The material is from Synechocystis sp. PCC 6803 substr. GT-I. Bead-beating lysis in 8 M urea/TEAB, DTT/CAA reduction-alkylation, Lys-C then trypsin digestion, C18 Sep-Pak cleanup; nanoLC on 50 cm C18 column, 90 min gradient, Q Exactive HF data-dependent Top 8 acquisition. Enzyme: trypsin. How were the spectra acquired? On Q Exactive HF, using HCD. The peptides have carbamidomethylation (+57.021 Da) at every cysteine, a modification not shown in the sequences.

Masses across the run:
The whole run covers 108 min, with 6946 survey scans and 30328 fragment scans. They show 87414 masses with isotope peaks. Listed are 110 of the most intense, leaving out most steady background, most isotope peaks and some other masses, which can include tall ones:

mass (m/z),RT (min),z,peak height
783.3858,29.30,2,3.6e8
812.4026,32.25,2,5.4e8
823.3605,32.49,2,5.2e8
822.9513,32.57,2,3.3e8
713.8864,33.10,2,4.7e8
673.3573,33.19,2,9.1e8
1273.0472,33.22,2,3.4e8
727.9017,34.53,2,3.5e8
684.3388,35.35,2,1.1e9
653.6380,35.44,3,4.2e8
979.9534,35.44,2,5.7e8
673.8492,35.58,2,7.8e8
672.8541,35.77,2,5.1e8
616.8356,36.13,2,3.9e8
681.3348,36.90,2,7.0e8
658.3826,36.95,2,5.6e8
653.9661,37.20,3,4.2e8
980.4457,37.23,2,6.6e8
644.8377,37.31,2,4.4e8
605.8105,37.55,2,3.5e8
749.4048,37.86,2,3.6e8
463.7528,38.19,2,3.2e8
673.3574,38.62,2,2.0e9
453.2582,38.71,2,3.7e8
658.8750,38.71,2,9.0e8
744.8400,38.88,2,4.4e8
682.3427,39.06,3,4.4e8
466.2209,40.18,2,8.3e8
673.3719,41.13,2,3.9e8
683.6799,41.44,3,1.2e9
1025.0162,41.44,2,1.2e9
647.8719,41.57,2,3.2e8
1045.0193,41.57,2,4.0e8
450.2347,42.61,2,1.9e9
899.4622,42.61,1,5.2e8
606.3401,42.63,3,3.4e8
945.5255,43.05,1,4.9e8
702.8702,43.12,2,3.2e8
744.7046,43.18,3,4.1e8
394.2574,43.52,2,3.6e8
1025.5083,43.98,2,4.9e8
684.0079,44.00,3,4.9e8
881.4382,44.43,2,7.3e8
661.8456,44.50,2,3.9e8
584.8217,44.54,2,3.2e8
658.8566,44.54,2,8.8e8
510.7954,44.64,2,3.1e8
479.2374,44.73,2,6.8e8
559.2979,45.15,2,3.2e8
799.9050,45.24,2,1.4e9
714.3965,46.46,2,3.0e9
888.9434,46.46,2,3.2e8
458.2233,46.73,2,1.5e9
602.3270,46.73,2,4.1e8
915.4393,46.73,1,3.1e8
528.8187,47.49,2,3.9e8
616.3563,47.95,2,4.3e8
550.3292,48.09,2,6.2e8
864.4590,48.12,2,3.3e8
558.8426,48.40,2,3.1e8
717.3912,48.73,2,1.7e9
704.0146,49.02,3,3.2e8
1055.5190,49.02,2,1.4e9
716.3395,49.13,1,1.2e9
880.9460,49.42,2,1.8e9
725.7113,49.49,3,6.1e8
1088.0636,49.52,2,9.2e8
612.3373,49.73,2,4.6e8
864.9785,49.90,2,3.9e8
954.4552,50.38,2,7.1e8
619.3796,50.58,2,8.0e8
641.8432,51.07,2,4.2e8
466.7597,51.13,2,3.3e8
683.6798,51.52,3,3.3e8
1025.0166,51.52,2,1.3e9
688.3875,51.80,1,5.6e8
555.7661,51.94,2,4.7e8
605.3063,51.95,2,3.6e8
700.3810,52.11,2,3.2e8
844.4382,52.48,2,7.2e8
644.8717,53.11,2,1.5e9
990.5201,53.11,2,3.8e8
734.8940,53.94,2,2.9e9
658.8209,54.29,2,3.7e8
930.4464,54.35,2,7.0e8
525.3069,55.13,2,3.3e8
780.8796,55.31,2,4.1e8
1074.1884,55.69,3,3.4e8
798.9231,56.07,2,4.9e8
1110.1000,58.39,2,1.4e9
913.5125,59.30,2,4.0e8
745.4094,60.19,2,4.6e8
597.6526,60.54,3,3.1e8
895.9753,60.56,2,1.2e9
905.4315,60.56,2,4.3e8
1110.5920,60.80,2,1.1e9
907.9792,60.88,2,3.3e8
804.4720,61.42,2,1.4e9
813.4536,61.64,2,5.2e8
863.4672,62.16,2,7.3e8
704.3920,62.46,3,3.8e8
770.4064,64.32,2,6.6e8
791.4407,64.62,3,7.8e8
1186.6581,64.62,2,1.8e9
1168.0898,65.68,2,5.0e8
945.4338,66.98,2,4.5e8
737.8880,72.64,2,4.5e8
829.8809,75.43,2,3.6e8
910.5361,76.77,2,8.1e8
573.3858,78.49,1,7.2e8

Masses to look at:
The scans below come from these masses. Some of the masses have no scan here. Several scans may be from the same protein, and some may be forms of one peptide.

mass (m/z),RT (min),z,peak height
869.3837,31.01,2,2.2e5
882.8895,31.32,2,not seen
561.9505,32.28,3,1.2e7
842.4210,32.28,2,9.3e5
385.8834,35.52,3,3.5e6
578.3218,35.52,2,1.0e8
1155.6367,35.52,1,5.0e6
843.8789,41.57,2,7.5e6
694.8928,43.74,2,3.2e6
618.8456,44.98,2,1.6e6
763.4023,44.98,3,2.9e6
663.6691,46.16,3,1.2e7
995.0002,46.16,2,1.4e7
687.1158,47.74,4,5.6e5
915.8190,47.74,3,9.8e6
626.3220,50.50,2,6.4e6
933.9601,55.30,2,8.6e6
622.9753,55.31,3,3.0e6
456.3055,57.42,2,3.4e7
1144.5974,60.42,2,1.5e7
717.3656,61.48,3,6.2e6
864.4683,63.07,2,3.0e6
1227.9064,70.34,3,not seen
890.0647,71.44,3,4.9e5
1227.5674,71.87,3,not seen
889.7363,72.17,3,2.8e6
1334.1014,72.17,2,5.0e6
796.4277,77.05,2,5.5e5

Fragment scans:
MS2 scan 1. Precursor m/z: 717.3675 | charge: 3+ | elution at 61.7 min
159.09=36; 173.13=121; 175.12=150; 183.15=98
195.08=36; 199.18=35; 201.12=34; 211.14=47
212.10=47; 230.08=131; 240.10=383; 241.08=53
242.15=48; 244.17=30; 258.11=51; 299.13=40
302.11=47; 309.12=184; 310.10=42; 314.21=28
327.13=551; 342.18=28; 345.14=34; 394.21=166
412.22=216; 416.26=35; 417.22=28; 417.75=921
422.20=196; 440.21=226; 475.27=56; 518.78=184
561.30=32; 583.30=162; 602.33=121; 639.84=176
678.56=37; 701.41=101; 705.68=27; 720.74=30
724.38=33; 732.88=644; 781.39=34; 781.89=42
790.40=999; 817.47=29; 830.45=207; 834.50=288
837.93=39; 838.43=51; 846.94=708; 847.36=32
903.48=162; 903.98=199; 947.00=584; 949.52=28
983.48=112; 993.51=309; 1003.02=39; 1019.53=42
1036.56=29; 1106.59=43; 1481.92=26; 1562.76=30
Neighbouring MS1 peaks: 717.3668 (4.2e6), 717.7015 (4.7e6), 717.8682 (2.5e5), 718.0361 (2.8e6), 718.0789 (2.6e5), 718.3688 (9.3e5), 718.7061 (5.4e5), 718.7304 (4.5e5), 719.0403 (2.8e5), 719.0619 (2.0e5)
Assignment: EQSLIDWLESN[Deamidated]NRLIYR (confident)
Protein: Ssl0242 protein (ssl0242, P74470)
Labelled peaks: imm. W = 159.09, internal SL-CO = 173.13, y1 = 175.12, internal SL = 201.12, internal N[Deamidated]N = 230.08, b2-H2O = 240.10, b2-NH3 = 241.08, b2 = 258.11, internal DW = 302.11, internal SLI = 314.21, b3-H2O = 327.13, b3 = 345.14, y6++ = 417.75, b4-H2O = 440.21, y7++ = 475.27, y8++ = 518.78, y9++ = 583.30, y10++ = 639.84, y11-NH3++ = 724.38, y11++ = 732.88, y12-H2O++ = 781.39, y12-NH3++ = 781.89, y12++ = 790.40, y6-NH3 = 817.47, y6 = 834.50, y13-H2O++ = 837.93, y13-NH3++ = 838.43, y13++ = 846.94, y14++ = 903.48, y14++ isotope = 903.98, y15++ = 947.00, y7 = 949.52, y8-NH3 = 1019.53, y8 = 1036.56, y12-NH3 = 1562.76

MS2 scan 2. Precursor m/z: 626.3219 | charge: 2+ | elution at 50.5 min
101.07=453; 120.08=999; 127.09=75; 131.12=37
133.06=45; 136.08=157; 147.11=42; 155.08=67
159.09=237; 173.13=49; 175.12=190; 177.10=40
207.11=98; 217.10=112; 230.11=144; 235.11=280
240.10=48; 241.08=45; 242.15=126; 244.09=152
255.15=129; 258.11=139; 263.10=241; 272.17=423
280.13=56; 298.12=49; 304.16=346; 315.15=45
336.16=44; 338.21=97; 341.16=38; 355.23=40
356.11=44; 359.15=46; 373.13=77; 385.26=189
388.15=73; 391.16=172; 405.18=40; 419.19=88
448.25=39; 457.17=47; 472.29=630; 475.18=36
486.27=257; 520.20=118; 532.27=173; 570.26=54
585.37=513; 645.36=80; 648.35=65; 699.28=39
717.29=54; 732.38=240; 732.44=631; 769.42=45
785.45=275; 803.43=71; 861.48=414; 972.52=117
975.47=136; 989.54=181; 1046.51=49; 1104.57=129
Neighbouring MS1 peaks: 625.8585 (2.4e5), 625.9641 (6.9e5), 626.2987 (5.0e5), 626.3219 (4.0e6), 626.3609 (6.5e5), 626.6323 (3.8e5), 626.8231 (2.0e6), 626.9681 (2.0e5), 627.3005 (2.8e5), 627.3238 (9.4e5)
Assignment: FDQEFLSLPR (confident)
Protein: Glycine--tRNA ligase beta subunit (glyS, Q55690)
Labelled peaks: imm. Q = 101.07, imm. F = 120.08, y1 = 175.12, internal QE-CO = 230.11, a2 = 235.11, internal QE-H2O = 240.10, internal DQ = 244.09, y2-NH3 = 255.15, internal QE = 258.11, b2 = 263.10, y2 = 272.17, internal DQE = 373.13, y3 = 385.26, b3 = 391.16, internal QEF = 405.18, y4 = 472.29, y8-H2O++ = 486.27, b4 = 520.20, y5 = 585.37, y6 = 732.44, y7 = 861.48, y8-NH3 = 972.52, y8 = 989.54, y9 = 1104.57
Probable second peptide in the scan: YATYAM[Oxidation]LAGDASILDER/3 at m/z 625.97, with y2 = 304.16, b3 = 336.16, y3 = 419.19, y4 = 532.27, b5 = 570.26, y5 = 645.36, b6 = 717.29, y7 = 803.43, y9 = 975.47, y10 = 1046.51

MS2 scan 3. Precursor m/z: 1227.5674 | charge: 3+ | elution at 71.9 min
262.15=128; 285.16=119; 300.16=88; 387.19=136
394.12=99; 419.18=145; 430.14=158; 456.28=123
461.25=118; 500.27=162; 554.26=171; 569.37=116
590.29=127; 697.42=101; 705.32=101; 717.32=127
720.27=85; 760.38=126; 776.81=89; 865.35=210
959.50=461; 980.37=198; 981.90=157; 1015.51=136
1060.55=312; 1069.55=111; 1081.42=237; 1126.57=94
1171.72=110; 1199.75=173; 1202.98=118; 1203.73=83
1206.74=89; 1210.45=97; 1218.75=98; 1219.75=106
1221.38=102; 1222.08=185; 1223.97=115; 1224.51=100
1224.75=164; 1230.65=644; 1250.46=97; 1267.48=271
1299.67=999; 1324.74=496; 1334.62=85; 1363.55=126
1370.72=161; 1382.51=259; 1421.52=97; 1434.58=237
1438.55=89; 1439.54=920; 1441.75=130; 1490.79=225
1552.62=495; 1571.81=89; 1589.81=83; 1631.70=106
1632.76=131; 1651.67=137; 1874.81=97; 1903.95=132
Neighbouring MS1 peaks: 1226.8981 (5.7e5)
Assignment: LQTLLQDEQGIDYDLVNAVLGN[Deamidated]GETN[Deamidated]CDEAQSR (confident)
Protein: Glycine--tRNA ligase beta subunit (glyS, Q55690)
Labelled peaks: y2 = 262.15, internal VNA = 285.16, internal DYD = 394.12, b4 = 456.28, y4 = 461.25, b5 = 569.37, y5 = 590.29, b6 = 697.42, y6 = 705.32, y13++ = 720.27, y14++ = 776.81, y7 = 865.35, y8 = 980.37, b9 = 1069.55, y9 = 1081.42, b10 = 1126.57, y11-NH3 = 1250.46, y11 = 1267.48, y12 = 1382.51, y13-H2O = 1421.52, y13 = 1439.54, y14 = 1552.62, y15 = 1651.67

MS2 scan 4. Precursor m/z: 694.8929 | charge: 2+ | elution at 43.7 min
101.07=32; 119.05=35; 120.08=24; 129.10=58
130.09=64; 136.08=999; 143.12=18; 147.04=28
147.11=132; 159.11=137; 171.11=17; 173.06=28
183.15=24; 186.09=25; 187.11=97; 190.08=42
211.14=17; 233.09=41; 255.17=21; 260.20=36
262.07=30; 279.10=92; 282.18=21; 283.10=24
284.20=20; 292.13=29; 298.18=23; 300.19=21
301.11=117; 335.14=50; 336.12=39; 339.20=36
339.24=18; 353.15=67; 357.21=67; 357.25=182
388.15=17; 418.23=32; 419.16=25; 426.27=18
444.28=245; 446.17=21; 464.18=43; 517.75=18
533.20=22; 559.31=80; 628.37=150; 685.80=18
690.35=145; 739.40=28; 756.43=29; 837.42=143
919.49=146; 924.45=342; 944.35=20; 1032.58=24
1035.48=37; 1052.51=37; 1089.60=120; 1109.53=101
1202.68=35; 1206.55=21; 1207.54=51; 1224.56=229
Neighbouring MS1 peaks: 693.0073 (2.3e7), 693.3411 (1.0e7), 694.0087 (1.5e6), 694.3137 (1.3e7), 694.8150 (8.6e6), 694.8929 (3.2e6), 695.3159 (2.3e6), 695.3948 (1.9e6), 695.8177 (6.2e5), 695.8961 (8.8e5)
Assignment: SVIGIYQPIAAEK (confident)
Protein: histidine kinase (slr1414, P72728)
Labelled peaks: imm. Q = 101.07, y1-H2O = 129.10, y1-NH3 = 130.09, imm. Y = 136.08, internal IG-CO = 143.12, y1 = 147.11, a2 = 159.11, internal IG = 171.11, internal PI-CO = 183.15, b2 = 187.11, internal PI = 211.14, b3-H2O = 282.18, internal IGI = 284.20, internal YQ = 292.13, b3 = 300.19, b4-H2O = 339.20, b4 = 357.21, y4 = 418.23, y6 = 628.37, y7-NH3 = 739.40, y7 = 756.43, y8 = 919.49, y9 = 1032.58, y10 = 1089.60, y11 = 1202.68

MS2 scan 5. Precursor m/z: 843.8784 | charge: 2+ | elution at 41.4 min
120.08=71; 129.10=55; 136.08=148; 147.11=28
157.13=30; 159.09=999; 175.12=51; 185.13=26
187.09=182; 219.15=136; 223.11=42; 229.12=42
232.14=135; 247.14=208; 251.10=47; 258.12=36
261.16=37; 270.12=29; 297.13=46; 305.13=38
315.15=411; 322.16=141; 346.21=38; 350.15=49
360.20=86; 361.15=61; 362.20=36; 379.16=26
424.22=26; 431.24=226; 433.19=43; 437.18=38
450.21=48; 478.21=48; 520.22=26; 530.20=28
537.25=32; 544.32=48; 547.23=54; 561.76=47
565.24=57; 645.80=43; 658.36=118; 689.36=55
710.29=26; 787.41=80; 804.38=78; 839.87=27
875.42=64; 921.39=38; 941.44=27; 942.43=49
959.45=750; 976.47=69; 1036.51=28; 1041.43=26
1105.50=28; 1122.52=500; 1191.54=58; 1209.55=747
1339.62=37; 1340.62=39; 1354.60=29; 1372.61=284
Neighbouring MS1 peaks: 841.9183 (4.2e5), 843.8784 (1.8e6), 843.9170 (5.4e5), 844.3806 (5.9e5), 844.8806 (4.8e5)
Assignment: GAWYSYN[Deamidated]GENIAQGR (fairly confident)
Protein: Protein RecA (recA, P74737)
Labelled peaks: imm. Y = 136.08, internal IA-CO = 157.13, imm. W = 159.09, y1 = 175.12, internal IA = 185.13, internal YS-CO = 223.11, y2 = 232.14, internal YS = 251.10, internal AW = 258.12, b3-H2O = 297.13, b3 = 315.15, internal WY-CO = 322.16, internal WY = 350.15, y3 = 360.20, y4 = 431.24, internal WYS = 437.18, a4 = 450.21, b4 = 478.21, a5 = 537.25, y5 = 544.32, b5-H2O = 547.23, y10++ = 561.76, b5 = 565.24, y6 = 658.36, b6-H2O = 710.29, y7 = 787.41, y9-H2O = 941.44, y9-NH3 = 942.43, y9 = 959.45, y10 = 1122.52, y11-H2O = 1191.54, y11 = 1209.55, y12-H2O = 1354.60, y12 = 1372.61

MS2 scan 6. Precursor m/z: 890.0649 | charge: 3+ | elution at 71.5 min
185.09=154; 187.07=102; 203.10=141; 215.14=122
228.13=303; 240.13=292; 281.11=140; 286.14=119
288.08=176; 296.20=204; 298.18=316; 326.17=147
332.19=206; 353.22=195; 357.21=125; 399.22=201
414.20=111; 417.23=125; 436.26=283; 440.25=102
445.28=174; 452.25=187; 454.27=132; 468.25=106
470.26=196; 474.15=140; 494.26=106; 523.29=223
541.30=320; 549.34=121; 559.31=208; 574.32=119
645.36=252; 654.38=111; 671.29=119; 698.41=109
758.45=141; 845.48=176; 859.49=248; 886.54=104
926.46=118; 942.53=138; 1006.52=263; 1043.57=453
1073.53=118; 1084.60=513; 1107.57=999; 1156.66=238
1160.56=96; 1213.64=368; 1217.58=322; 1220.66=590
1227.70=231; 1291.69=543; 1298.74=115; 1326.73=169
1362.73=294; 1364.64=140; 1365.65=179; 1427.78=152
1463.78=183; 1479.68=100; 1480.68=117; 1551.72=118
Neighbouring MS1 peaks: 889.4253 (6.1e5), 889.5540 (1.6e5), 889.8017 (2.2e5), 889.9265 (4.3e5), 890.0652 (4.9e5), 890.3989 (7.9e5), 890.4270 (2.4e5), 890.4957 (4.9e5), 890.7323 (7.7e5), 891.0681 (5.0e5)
Assignment: LSLVN[Deamidated]AVFPVETEDGAEEQGEDGDF (tentative)
Protein: Protein RecA (recA, P74737), if the peptide is right
Labelled peaks: y2 = 281.11, b3-H2O = 296.20, b7 = 698.41, b8 = 845.48, b9 = 942.53

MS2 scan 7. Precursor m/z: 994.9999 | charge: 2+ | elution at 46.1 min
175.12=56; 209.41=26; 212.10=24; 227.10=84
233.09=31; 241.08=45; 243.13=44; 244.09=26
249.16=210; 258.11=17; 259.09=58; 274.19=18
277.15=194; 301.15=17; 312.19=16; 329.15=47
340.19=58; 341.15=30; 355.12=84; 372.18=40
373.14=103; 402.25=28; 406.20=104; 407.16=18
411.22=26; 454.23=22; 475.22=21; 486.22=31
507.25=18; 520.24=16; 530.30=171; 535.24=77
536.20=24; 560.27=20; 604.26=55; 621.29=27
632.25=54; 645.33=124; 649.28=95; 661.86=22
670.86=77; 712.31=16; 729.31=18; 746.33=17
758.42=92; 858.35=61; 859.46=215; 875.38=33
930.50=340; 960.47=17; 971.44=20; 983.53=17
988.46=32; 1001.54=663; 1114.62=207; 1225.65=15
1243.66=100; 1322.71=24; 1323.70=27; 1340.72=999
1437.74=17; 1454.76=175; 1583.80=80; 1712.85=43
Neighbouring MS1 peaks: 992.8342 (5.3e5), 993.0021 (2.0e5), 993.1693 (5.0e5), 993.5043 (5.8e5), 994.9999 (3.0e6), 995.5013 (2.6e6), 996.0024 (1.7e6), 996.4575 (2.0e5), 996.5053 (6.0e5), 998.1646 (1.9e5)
Assignment: YLEENPEIAATIDQQVR (confident)
Protein: Protein RecA (recA, P74737)
Labelled peaks: y1 = 175.12, internal NP = 212.10, internal PE = 227.10, internal EE-H2O = 241.08, internal LE = 243.13, internal EN = 244.09, a2 = 249.16, internal EE = 259.09, y2 = 274.19, b2 = 277.15, internal PEI = 340.19, internal ENP = 341.15, internal EEN-H2O = 355.12, internal LEE = 372.18, internal EEN = 373.14, y3 = 402.25, b3 = 406.20, internal PEIA = 411.22, internal NPEI = 454.23, internal LEEN = 486.22, a4 = 507.25, y4 = 530.30, b4 = 535.24, a5 = 621.29, b5-NH3 = 632.25, y5 = 645.33, b5 = 649.28, y12-H2O++ = 661.86, y12++ = 670.86, b6-NH3 = 729.31, b6 = 746.33, y6 = 758.42, b7-NH3 = 858.35, y7 = 859.46, b7 = 875.38, y8 = 930.50, a8 = 960.47, b8-NH3 = 971.44, y9-H2O = 983.53, b8 = 988.46, y9 = 1001.54, y10 = 1114.62, y11-H2O = 1225.65, y11 = 1243.66, y12-H2O = 1322.71, y12-NH3 = 1323.70, y12 = 1340.72, y13-NH3 = 1437.74, y13 = 1454.76, y14 = 1583.80, y15 = 1712.85

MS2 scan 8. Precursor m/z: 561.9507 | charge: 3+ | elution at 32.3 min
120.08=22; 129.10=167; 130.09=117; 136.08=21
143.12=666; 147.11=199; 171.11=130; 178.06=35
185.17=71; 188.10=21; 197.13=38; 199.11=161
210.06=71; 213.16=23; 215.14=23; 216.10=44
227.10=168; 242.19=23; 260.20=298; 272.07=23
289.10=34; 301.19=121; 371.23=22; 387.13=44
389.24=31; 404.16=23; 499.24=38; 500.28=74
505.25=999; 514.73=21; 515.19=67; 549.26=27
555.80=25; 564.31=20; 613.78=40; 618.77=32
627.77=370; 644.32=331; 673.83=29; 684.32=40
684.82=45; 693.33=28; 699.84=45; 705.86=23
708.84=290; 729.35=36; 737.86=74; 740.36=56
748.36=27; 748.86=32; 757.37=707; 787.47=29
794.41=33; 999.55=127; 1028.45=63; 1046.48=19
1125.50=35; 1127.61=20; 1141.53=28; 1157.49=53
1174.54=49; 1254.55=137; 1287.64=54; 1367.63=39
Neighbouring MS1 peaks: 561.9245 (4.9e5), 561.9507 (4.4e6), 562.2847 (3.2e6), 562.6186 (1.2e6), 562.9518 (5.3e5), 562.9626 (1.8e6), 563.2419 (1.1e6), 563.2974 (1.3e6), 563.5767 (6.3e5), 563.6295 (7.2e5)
Assignment: GLPECQPDRLEEIK (confident)
Protein: Glycine--tRNA ligase beta subunit (glyS, Q55690)
Labelled peaks: y1-H2O = 129.10, y1-NH3 = 130.09, a2 = 143.12, y1 = 147.11, b2 = 171.11, internal PE-CO = 199.11, internal PE = 227.10, y2-H2O = 242.19, y2 = 260.20, internal CQ = 289.10, y3-H2O = 371.23, internal PEC = 387.13, y3 = 389.24, y8++ = 500.28, y12+++ = 505.25, internal PECQ = 515.19, y9-NH3++ = 555.80, y9++ = 564.31, y10++ = 644.32, y11-H2O++ = 699.84, y11++ = 708.84, internal PDRLEE = 740.36, y12-H2O++ = 748.36, y12-NH3++ = 748.86, y12++ = 757.37, y6 = 787.47, y8 = 999.55, y9 = 1127.61, y10 = 1287.64

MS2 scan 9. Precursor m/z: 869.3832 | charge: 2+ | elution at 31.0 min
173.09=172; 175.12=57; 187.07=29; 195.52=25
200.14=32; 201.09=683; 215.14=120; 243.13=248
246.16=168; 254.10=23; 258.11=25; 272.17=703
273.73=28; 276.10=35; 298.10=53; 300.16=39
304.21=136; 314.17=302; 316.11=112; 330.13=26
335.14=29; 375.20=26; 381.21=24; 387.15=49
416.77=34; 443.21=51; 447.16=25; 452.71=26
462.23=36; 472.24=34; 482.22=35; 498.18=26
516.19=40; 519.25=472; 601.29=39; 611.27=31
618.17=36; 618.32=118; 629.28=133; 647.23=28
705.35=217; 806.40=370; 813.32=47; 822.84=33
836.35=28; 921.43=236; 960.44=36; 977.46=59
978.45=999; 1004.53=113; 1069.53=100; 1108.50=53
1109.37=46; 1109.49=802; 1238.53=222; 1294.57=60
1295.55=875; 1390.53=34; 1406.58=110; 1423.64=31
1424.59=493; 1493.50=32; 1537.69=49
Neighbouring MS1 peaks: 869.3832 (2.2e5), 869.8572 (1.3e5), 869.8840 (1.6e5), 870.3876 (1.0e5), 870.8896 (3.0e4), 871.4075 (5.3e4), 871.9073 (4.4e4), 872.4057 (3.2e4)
Assignment: AEIEGEMGDTSVGSQ[Deamidated]AR (confident)
Protein: Protein RecA (recA, P74737)
Labelled peaks: a2 = 173.09, y1 = 175.12, internal EG = 187.07, b2 = 201.09, internal EI-CO = 215.14, internal EI = 243.13, y2 = 246.16, internal EGE-H2O = 298.10, internal IEG = 300.16, b3 = 314.17, internal EGE = 316.11, y3 = 375.20, b4 = 443.21, internal EGEM = 447.16, y4 = 462.23, b5-H2O = 482.22, y5 = 519.25, a6 = 601.29, b6-H2O = 611.27, y6 = 618.32, b6 = 629.28, y7 = 705.35, y8 = 806.40, y9 = 921.43, y10-H2O = 960.44, y10 = 978.45, y11 = 1109.49, y12 = 1238.53, y13 = 1295.55, y14-H2O = 1406.58, y14 = 1424.59, y15 = 1537.69

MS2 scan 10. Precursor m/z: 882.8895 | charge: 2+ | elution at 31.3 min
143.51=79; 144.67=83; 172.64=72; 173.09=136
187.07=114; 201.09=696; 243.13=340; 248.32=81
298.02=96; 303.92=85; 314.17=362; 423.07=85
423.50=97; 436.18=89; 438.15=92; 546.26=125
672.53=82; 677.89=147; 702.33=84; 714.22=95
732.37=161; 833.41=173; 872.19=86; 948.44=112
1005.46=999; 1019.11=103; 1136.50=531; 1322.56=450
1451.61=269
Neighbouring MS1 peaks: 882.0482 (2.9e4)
Compared with scan 9, the neutral mass is about 27.01 Da heavier. The peaks in common include that scan's b2 and b3. Moved by the same mass: that scan's y5 to 546.26, y7 to 732.37, y8 to 833.41, y9 to 948.44, y10 to 1005.46.
Assignment: AEIEGEMGDTSVGS[Formyl]QAR (leaning)
Protein: Protein RecA (recA, P74737), if the peptide is right
Labelled peaks: a2 = 173.09, internal EG = 187.07, b2 = 201.09, internal EI = 243.13, b3 = 314.17, y5 = 546.26, y7 = 732.37, y8 = 833.41, y9 = 948.44, y10 = 1005.46, y11 = 1136.50, y13 = 1322.56, y14 = 1451.61

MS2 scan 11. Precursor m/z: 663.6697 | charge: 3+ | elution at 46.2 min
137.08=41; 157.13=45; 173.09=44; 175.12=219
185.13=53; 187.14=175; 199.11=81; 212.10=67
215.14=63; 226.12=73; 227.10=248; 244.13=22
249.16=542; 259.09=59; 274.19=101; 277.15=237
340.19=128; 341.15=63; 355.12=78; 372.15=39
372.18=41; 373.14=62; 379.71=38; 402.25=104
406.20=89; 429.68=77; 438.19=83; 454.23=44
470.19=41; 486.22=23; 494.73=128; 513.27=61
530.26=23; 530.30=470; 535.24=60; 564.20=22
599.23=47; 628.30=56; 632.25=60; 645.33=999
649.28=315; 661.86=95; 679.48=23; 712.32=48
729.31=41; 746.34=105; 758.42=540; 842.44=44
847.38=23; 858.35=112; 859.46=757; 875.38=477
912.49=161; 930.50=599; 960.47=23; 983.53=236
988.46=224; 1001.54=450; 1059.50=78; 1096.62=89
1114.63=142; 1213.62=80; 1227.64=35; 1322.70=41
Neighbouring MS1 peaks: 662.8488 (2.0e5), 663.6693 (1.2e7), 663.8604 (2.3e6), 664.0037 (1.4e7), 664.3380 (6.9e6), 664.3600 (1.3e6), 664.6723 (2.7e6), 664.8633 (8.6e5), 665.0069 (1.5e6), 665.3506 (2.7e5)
The same neutral mass as scan 7, in a different charge state and at about the same time. Recurring here: scan 7's y2, y3, y4, y5, y6, y7, y8 and y9.
Assignment: YLEENPEIAATIDQQVR (confident)
Protein: Protein RecA (recA, P74737)
Labelled peaks: internal IA-CO = 157.13, internal AT = 173.09, y1 = 175.12, internal IA = 185.13, internal TI-CO = 187.14, internal PE-CO = 199.11, internal NP = 212.10, internal TI = 215.14, internal AAT-H2O = 226.12, internal PE = 227.10, internal AAT = 244.13, a2 = 249.16, internal EE = 259.09, y2 = 274.19, b2 = 277.15, internal PEI = 340.19, internal ENP = 341.15, internal EEN-H2O = 355.12, internal DQQ = 372.15, internal LEE = 372.18, internal EEN = 373.14, y6++ = 379.71, y3 = 402.25, b3 = 406.20, internal NPEI = 454.23, internal EENP = 470.19, internal LEEN = 486.22, y4-NH3 = 513.27, y4 = 530.30, b4 = 535.24, y5-NH3 = 628.30, b5-NH3 = 632.25, y5 = 645.33, b5 = 649.28, y12-H2O++ = 661.86, b6-NH3 = 729.31, b6 = 746.34, y6 = 758.42, y7-NH3 = 842.44, a7 = 847.38, b7-NH3 = 858.35, y7 = 859.46, b7 = 875.38, y8-H2O = 912.49, y8 = 930.50, a8 = 960.47, y9-H2O = 983.53, b8 = 988.46, y9 = 1001.54, b9 = 1059.50, y10-H2O = 1096.62, y12-H2O = 1322.70

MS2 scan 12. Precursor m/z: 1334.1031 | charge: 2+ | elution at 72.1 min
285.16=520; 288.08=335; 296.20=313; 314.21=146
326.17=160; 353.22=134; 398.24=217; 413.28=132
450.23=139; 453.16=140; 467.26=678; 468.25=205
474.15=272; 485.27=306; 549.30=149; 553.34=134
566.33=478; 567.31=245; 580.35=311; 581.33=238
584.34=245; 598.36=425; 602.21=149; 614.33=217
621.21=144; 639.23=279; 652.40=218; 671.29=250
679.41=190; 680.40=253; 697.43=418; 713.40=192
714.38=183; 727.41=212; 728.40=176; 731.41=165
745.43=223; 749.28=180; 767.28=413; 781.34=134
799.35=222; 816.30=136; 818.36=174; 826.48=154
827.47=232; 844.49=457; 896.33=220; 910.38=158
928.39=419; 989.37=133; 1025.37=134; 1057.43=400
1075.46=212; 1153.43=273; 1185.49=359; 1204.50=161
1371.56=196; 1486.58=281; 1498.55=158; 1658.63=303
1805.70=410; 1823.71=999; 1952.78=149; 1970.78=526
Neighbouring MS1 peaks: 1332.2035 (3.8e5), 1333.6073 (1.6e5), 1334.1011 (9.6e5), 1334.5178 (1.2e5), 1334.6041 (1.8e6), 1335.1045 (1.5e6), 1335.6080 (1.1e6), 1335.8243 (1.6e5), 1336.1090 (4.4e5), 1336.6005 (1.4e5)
Assignment: LSLVNAVFPVETEDGAEEQGEDGDF (confident)
Protein: Protein RecA (recA, P74737)
Labelled peaks: internal VNA = 285.16, internal DGD = 288.08, b3-H2O = 296.20, b3 = 314.21, internal PVE = 326.17, internal LVNA = 398.24, b4 = 413.28, y4 = 453.16, b6-H2O = 580.35, b6-NH3 = 581.33, b6 = 598.36, y6-H2O = 621.21, y6 = 639.23, internal PVETED = 671.29, b7-H2O = 679.41, b7-NH3 = 680.40, b7 = 697.43, y7-H2O = 749.28, y7 = 767.28, b8-H2O = 826.48, b8-NH3 = 827.47, b8 = 844.49, y8 = 896.33, y9 = 1025.37, y11 = 1153.43, y14 = 1498.55, y17-H2O = 1805.70, y17 = 1823.71, y18-H2O = 1952.78, y18 = 1970.78

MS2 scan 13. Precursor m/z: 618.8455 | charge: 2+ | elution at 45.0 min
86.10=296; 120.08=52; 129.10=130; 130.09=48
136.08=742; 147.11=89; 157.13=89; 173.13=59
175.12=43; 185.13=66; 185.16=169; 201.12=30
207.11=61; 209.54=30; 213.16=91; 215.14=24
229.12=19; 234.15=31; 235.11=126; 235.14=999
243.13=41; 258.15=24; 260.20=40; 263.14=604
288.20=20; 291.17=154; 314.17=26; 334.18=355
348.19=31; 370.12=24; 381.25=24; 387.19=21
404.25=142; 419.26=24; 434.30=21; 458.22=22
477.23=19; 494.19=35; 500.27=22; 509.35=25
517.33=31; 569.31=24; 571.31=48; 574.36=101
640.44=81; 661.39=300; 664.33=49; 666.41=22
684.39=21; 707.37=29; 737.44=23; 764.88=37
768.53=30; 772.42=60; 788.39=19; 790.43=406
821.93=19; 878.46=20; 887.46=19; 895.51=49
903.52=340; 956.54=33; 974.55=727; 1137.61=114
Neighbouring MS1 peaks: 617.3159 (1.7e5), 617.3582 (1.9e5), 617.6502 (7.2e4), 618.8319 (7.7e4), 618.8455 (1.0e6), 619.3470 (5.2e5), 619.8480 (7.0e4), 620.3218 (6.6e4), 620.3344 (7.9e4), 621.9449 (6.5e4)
Assignment: VYALESGLLGSK (confident)
Protein: Thiamine-phosphate synthase (thiE, P72965)
Labelled peaks: imm. L/I = 86.10, y1-H2O = 129.10, y1-NH3 = 130.09, imm. Y = 136.08, y1 = 147.11, internal AL-CO = 157.13, internal AL = 185.13, internal YA-CO = 207.11, internal LE-CO = 215.14, y2 = 234.15, internal YA = 235.11, a2 = 235.14, internal LE = 243.13, internal SGL = 258.15, b2 = 263.14, y3 = 291.17, internal ALE = 314.17, b3 = 334.18, internal YAL = 348.19, internal LESG = 387.19, y4 = 404.25, internal YALE = 477.23, y5 = 517.33, y11++ = 569.31, y6 = 574.36, y7 = 661.39, y8-H2O = 772.42, y8 = 790.43, y9 = 903.52, y10-H2O = 956.54, y10 = 974.55, y11 = 1137.61

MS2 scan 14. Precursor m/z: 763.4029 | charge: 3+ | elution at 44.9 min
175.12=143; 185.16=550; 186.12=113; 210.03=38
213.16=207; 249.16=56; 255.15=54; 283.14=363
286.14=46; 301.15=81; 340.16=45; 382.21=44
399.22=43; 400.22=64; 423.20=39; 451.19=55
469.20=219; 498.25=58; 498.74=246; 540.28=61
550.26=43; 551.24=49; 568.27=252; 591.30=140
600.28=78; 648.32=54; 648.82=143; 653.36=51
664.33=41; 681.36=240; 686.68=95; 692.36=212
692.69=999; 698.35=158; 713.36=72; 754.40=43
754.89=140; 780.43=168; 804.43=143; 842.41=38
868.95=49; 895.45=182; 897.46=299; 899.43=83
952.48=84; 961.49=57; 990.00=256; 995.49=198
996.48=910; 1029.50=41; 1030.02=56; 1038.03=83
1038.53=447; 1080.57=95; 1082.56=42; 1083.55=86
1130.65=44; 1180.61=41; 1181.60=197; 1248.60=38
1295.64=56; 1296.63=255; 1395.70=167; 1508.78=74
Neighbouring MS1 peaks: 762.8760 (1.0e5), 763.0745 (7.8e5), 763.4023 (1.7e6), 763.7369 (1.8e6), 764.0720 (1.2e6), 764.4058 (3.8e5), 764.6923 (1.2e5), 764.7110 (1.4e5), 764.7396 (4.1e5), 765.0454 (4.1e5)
Assignment: AIMETTNPTQATAQLLTQLSR (tentative)
Protein: Thiamine-phosphate synthase (thiE, P72965), if the peptide is right
Labelled peaks: y1 = 175.12, y10 = 1130.65

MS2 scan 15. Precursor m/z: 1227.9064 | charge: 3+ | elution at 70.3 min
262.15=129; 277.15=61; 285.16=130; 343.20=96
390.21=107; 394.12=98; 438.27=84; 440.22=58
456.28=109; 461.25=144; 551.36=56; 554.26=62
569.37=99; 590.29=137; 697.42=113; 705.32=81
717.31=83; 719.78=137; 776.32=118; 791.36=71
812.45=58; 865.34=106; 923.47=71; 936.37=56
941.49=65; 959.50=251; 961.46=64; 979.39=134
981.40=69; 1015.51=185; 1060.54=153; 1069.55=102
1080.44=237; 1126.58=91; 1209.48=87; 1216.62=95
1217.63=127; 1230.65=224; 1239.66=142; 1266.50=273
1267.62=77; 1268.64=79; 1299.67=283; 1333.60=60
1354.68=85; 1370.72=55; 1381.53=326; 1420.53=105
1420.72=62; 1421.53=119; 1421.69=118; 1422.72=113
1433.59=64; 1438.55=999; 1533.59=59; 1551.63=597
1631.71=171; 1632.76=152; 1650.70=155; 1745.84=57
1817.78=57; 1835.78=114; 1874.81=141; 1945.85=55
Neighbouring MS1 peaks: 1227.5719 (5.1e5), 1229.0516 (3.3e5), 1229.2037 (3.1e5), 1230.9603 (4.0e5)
Assignment: LQTLLQDEQGIDYDLVNAVLGN[Deamidated]GETNCDEAQSR picked at isotope +2 (fairly confident)
Protein: Glycine--tRNA ligase beta subunit (glyS, Q55690)
Labelled peaks: y2 = 262.15, internal VNA = 285.16, b3 = 343.20, y3 = 390.21, internal DYD = 394.12, b4-H2O = 438.27, b4 = 456.28, y4 = 461.25, b5-H2O = 551.36, b5 = 569.37, y5 = 590.29, b6 = 697.42, y6 = 705.32, y13++ = 719.78, y14++ = 776.32, b7 = 812.45, y7 = 865.34, b8 = 941.49, y8 = 979.39, b9 = 1069.55, y9 = 1080.44, b10 = 1126.58, y10 = 1209.48, b11 = 1239.66, y11 = 1266.50, b12 = 1354.68, y12 = 1381.53, y13-H2O = 1420.53, y13-NH3 = 1421.53, y13 = 1438.55, y14 = 1551.63, b14 = 1632.76, y15 = 1650.70, y17-H2O = 1817.78, y17 = 1835.78

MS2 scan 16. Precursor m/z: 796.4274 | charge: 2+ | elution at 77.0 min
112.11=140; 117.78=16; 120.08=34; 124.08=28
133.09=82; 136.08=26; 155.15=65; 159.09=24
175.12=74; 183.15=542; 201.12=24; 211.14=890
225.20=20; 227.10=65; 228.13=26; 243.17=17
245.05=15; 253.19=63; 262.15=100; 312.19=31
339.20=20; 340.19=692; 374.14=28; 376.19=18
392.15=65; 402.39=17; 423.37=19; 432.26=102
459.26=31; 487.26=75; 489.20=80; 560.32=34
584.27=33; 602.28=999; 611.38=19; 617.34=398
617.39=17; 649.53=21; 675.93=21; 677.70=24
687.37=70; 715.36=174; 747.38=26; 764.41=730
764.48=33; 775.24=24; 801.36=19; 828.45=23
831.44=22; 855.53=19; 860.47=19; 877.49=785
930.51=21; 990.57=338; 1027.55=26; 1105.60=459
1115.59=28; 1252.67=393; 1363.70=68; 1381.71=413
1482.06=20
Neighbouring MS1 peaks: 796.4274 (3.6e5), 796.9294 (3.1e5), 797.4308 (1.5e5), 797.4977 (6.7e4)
Assignment: [Delta:H(2)C(2)]-IAEFDIIFGQGISR (fairly confident)
Protein: Protein RecA (recA, P74737)
Labelled peaks: a1 = 112.11, imm. F = 120.08, y1 = 175.12, a2 = 183.15, internal IS = 201.12, b2 = 211.14, y2 = 262.15, a3 = 312.19, b3 = 340.19, internal EFD-H2O = 374.14, internal FDI = 376.19, internal EFD = 392.15, y4 = 432.26, a4 = 459.26, b4 = 487.26, y5 = 560.32, b5-H2O = 584.27, b5 = 602.28, y6 = 617.34, a6 = 687.37, b6 = 715.36, y7-NH3 = 747.38, y7 = 764.41, b7 = 828.45, y8-NH3 = 860.47, y8 = 877.49, y9 = 990.57, y10 = 1105.60, y11 = 1252.67, y12-H2O = 1363.70, y12 = 1381.71

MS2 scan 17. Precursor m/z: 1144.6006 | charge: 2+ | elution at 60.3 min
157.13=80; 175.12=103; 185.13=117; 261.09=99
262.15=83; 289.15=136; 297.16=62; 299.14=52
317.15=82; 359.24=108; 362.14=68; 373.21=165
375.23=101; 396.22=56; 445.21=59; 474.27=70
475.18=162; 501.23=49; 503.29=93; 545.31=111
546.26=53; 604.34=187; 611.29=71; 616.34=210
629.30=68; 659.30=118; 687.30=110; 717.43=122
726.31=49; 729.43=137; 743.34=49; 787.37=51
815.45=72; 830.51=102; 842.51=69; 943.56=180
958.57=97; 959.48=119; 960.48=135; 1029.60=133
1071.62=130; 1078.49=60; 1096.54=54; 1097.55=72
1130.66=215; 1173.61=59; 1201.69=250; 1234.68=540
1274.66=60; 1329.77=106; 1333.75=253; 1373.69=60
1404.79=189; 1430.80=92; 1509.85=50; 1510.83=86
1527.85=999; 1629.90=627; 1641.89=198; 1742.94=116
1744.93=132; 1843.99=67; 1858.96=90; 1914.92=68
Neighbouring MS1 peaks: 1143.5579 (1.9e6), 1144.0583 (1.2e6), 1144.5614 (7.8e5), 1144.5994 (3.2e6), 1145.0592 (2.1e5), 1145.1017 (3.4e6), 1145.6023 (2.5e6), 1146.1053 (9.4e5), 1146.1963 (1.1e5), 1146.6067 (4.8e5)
Assignment: AIMETTNPTQATAQLLTQLSR (confident)
Protein: Thiamine-phosphate synthase (thiE, P72965)
Labelled peaks: a2 = 157.13, y1 = 175.12, b2 = 185.13, internal ME = 261.09, y2 = 262.15, internal TTN-H2O = 299.14, internal TTN = 317.15, internal MET = 362.14, y3 = 375.23, b4 = 445.21, y4 = 503.29, b5 = 546.26, y5 = 604.34, b6-H2O = 629.30, y6 = 717.43, b7-H2O = 743.34, y7 = 830.51, y8 = 958.57, y9 = 1029.60, y10 = 1130.66, y11 = 1201.69, y13 = 1430.80, y14-H2O = 1509.85, y14-NH3 = 1510.83, y14 = 1527.85, y15 = 1641.89, y16 = 1742.94, y17 = 1843.99

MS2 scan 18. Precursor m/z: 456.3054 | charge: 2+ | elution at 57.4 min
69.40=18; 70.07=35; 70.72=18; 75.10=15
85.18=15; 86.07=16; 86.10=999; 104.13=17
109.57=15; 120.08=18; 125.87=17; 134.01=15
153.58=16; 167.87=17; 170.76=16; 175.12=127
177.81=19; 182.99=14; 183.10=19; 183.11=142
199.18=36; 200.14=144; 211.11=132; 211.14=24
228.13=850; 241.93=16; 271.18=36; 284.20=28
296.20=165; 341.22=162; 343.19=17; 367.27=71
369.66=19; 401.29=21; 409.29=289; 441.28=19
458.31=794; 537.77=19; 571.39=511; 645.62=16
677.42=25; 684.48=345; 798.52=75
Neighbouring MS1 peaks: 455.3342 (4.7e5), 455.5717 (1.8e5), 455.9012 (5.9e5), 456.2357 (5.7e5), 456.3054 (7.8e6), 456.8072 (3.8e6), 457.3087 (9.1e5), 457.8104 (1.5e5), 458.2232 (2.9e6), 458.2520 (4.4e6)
Assignment: LNLLGLIR (confident)
Protein: Glycine--tRNA ligase beta subunit (glyS, Q55690)
Labelled peaks: imm. L/I = 86.10, y1 = 175.12, a2 = 200.14, b2-NH3 = 211.11, b2 = 228.13, y2-NH3 = 271.18, internal LLG = 284.20, b3 = 341.22, y3 = 401.29, y4-NH3 = 441.28, y4 = 458.31, y5 = 571.39, y6 = 684.48, y7 = 798.52

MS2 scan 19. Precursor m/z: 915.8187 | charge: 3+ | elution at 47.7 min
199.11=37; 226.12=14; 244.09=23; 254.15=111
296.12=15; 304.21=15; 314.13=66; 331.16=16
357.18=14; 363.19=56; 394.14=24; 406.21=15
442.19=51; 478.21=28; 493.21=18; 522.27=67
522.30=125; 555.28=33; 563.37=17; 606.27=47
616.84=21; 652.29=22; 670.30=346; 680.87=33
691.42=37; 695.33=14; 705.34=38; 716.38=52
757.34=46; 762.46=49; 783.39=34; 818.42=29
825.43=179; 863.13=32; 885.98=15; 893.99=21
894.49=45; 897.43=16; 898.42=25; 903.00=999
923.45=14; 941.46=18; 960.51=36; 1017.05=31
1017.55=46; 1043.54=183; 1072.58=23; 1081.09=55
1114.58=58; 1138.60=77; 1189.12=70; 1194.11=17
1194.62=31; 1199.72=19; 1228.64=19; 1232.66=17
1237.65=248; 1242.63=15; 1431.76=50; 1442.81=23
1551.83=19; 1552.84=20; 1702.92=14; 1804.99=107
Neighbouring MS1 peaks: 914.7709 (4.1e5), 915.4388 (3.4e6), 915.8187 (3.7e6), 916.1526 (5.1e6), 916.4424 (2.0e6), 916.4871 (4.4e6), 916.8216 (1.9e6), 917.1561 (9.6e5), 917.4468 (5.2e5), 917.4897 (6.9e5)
Assignment: GTLPTDQLDPRPVIQAPQLVQDSEK (confident)
Protein: Glycine--tRNA ligase beta subunit (glyS, Q55690)
Labelled peaks: internal PT = 199.11, internal PQ = 226.12, internal DQ = 244.09, b3-H2O = 254.15, internal PTD-H2O = 296.12, internal PTD = 314.13, internal DQL = 357.18, y3 = 363.19, internal PTDQ = 442.19, y4 = 478.21, y9++ = 522.27, internal PTDQL = 555.28, internal PRPVI = 563.37, y5 = 606.27, internal PTDQLD = 670.30, internal PRPVIQ = 691.42, b7-H2O = 695.33, y6 = 705.34, y7 = 818.42, y22+++ = 825.43, y23+++ = 863.13, y16-H2O++ = 893.99, y16-NH3++ = 894.49, y16++ = 903.00, b9-H2O = 923.45, b9 = 941.46, y17++ = 960.51, y18++ = 1017.05, y18++ isotope = 1017.55, y9 = 1043.54, y19-NH3++ = 1072.58, y19++ = 1081.09, y10 = 1114.58, y20++ = 1138.60, y21++ = 1189.12, b11 = 1194.62, y22-H2O++ = 1228.64, y22++ = 1237.65, y11 = 1242.63, y14 = 1551.83, y14 isotope = 1552.84, b16 = 1702.92, y16 = 1804.99

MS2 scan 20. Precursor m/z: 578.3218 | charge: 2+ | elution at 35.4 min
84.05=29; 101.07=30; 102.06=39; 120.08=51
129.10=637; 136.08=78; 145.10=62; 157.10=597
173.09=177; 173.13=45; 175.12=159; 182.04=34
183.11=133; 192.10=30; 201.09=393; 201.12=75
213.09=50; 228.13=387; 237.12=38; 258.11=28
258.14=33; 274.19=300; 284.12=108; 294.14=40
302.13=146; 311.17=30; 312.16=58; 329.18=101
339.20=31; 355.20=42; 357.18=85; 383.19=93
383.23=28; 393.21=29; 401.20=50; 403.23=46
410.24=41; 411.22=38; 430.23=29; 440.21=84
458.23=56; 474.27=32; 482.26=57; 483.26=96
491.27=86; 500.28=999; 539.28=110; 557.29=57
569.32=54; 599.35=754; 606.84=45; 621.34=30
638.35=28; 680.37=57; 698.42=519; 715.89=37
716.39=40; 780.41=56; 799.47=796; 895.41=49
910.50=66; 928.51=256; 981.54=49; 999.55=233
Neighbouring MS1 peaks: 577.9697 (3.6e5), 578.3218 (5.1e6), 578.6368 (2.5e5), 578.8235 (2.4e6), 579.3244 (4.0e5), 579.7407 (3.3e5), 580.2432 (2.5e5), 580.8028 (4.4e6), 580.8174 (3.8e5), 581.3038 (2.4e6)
Assignment: GVAETVVPEVR (confident)
Protein: Photosystem II reaction center Psb28 protein (psb28, Q55356)
Labelled peaks: imm. E-H2O = 84.05, imm. E = 102.06, a2 = 129.10, b2 = 157.10, internal AE-CO = 173.09, internal TV-CO = 173.13, y1 = 175.12, internal TV-H2O = 183.11, internal AE = 201.09, internal TV = 201.12, b3 = 228.13, y2 = 274.19, internal AET-H2O = 284.12, internal AET = 302.13, a4 = 329.18, b4 = 357.18, internal VAET = 401.20, y3 = 403.23, a5 = 430.23, b5-H2O = 440.21, b5 = 458.23, y4-NH3 = 483.26, y9-H2O++ = 491.27, y4 = 500.28, b6-H2O = 539.28, b6 = 557.29, parent-H2O++ = 569.32, y5 = 599.35, b7-H2O = 638.35, y6 = 698.42, y7 = 799.47, y8-H2O = 910.50, y8 = 928.51, y9 = 999.55

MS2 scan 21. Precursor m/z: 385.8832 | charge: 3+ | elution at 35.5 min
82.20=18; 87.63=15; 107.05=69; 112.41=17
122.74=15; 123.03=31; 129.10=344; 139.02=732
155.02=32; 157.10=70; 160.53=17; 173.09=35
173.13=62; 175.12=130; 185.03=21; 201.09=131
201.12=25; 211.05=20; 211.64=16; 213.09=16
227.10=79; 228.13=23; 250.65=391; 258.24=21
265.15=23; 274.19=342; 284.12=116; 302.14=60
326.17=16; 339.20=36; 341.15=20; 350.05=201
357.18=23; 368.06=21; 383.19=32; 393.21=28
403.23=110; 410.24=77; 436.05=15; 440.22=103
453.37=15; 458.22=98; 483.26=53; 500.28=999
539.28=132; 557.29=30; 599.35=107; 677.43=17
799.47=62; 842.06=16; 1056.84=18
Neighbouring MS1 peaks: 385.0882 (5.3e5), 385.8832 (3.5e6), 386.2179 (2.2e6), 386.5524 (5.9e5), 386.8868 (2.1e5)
Same neutral mass as scan 20, at another charge and at about the same time. Shared peaks include scan 20's b5, b6, y1, y2, y3, y4, y5 and y7.
Assignment: GVAETVVPEVR (confident)
Protein: Photosystem II reaction center Psb28 protein (psb28, Q55356)
Labelled peaks: a2 = 129.10, b2 = 157.10, internal AE-CO = 173.09, internal TV-CO = 173.13, y1 = 175.12, internal AE = 201.09, internal TV = 201.12, internal PE = 227.10, b3 = 228.13, y4++ = 250.65, y2 = 274.19, internal AET-H2O = 284.12, internal AET = 302.14, internal VPE = 326.17, b4 = 357.18, y3 = 403.23, b5-H2O = 440.22, b5 = 458.22, y4-NH3 = 483.26, y4 = 500.28, b6-H2O = 539.28, b6 = 557.29, y5 = 599.35, y7 = 799.47

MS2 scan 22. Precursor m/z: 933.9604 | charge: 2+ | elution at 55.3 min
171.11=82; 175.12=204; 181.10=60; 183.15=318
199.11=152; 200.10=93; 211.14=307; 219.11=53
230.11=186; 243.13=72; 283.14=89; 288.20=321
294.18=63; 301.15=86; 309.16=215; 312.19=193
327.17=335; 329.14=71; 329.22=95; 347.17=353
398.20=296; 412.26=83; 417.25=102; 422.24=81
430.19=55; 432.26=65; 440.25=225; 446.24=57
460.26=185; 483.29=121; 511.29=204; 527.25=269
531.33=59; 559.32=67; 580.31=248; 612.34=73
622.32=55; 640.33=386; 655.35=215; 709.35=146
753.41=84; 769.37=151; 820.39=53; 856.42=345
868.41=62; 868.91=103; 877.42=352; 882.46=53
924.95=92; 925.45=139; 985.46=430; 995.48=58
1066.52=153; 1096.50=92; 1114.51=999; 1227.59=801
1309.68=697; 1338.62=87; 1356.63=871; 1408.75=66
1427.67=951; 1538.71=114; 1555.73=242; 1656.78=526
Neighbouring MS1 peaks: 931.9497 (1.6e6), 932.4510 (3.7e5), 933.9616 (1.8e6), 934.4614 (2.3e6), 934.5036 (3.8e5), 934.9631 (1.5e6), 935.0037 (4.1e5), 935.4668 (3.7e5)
Assignment: LPTQAEIEEFEYEIR (confident)
Protein: Citrate synthase (gltA, Q59977)
Labelled peaks: internal PT-CO = 171.11, y1 = 175.12, internal PT-H2O = 181.10, a2 = 183.15, internal PT = 199.11, internal QA = 200.10, b2 = 211.14, internal TQ = 230.11, internal EI = 243.13, internal TQA-H2O = 283.14, y2 = 288.20, b3-H2O = 294.18, internal TQA = 301.15, internal PTQ-H2O = 309.16, b3 = 312.19, internal PTQ = 327.17, internal QAE = 329.14, internal PTQA = 398.20, a4 = 412.26, y3 = 417.25, b4-H2O = 422.24, internal TQAE = 430.19, b4 = 440.25, a5 = 483.29, b5 = 511.29, internal PTQAE = 527.25, y4 = 580.31, a6 = 612.34, b6-H2O = 622.32, b6 = 640.33, y5 = 709.35, b7 = 753.41, y12-H2O++ = 769.37, y6 = 856.42, y14-H2O++ = 868.41, y14-NH3++ = 868.91, y14++ = 877.42, b8 = 882.46, parent-H2O++ = 924.95, parent-NH3++ = 925.45, y7 = 985.46, y8-H2O = 1096.50, y8 = 1114.51, y9 = 1227.59, y10-H2O = 1338.62, y10 = 1356.63, y11 = 1427.67, y12-NH3 = 1538.71, y12 = 1555.73, y13 = 1656.78

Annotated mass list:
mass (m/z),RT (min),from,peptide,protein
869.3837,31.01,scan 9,AEIEGEMGDTSVGSQ[Deamidated]AR,recA
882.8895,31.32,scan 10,AEIEGEMGDTSVGS[Formyl]QAR (uncertain),"recA, if the peptide is right"
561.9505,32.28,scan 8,GLPECQPDRLEEIK,glyS
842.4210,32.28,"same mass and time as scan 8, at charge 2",GLPECQPDRLEEIK,glyS
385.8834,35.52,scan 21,GVAETVVPEVR,psb28
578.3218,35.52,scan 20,GVAETVVPEVR,psb28
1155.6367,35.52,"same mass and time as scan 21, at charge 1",GVAETVVPEVR,psb28
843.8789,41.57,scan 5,GAWYSYN[Deamidated]GENIAQGR,recA
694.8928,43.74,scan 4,SVIGIYQPIAAEK,histidine kinase (P72728)
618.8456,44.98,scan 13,VYALESGLLGSK,thiE
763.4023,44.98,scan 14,AIMETTNPTQATAQLLTQLSR (uncertain),"thiE, if the peptide is right"
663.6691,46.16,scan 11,YLEENPEIAATIDQQVR,recA
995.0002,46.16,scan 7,YLEENPEIAATIDQQVR,recA
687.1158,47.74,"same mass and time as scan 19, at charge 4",GTLPTDQLDPRPVIQAPQLVQDSEK,glyS
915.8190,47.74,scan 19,GTLPTDQLDPRPVIQAPQLVQDSEK,glyS
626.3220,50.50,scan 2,FDQEFLSLPR,glyS
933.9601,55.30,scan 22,LPTQAEIEEFEYEIR,gltA
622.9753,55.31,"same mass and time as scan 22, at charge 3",LPTQAEIEEFEYEIR,gltA
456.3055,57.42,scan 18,LNLLGLIR,glyS
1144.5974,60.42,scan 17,AIMETTNPTQATAQLLTQLSR,thiE
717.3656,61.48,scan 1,EQSLIDWLESN[Deamidated]NRLIYR,Ssl0242 protein (P74470)
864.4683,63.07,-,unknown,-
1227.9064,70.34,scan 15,LQTLLQDEQGIDYDLVNAVLGN[Deamidated]GETNCDEAQSR picked at isotope +2,glyS
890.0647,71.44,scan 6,LSLVN[Deamidated]AVFPVETEDGAEEQGEDGDF (uncertain),"recA, if the peptide is right"
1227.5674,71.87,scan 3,LQTLLQDEQGIDYDLVNAVLGN[Deamidated]GETN[Deamidated]CDEAQSR,glyS
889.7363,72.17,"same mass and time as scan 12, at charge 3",LSLVNAVFPVETEDGAEEQGEDGDF,recA
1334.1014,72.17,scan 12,LSLVNAVFPVETEDGAEEQGEDGDF,recA
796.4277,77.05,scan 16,[Delta:H(2)C(2)]-IAEFDIIFGQGISR,recA

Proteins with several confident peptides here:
- Scans 2, 3, 8, 15, 18 and 19: 5 peptides of Glycine--tRNA ligase beta subunit (glyS, Q55690). These scans cover residues 60-73, 267-276, 538-570, 615-639 and 699-706 of its 722 residues.
- Scans 5, 7, 9, 11, 12 and 16: 5 peptides of Protein RecA (recA, P74737). These scans cover residues 155-171, 260-273, 291-305, 311-327 and 330-354 of its 354 residues. Scans 6 and 10 may belong here too.
- Scans 13 and 17: 2 peptides of Thiamine-phosphate synthase (thiE, P72965). These scans cover residues 124-135 and 320-340 of its 343 residues. Scan 14 may belong here too.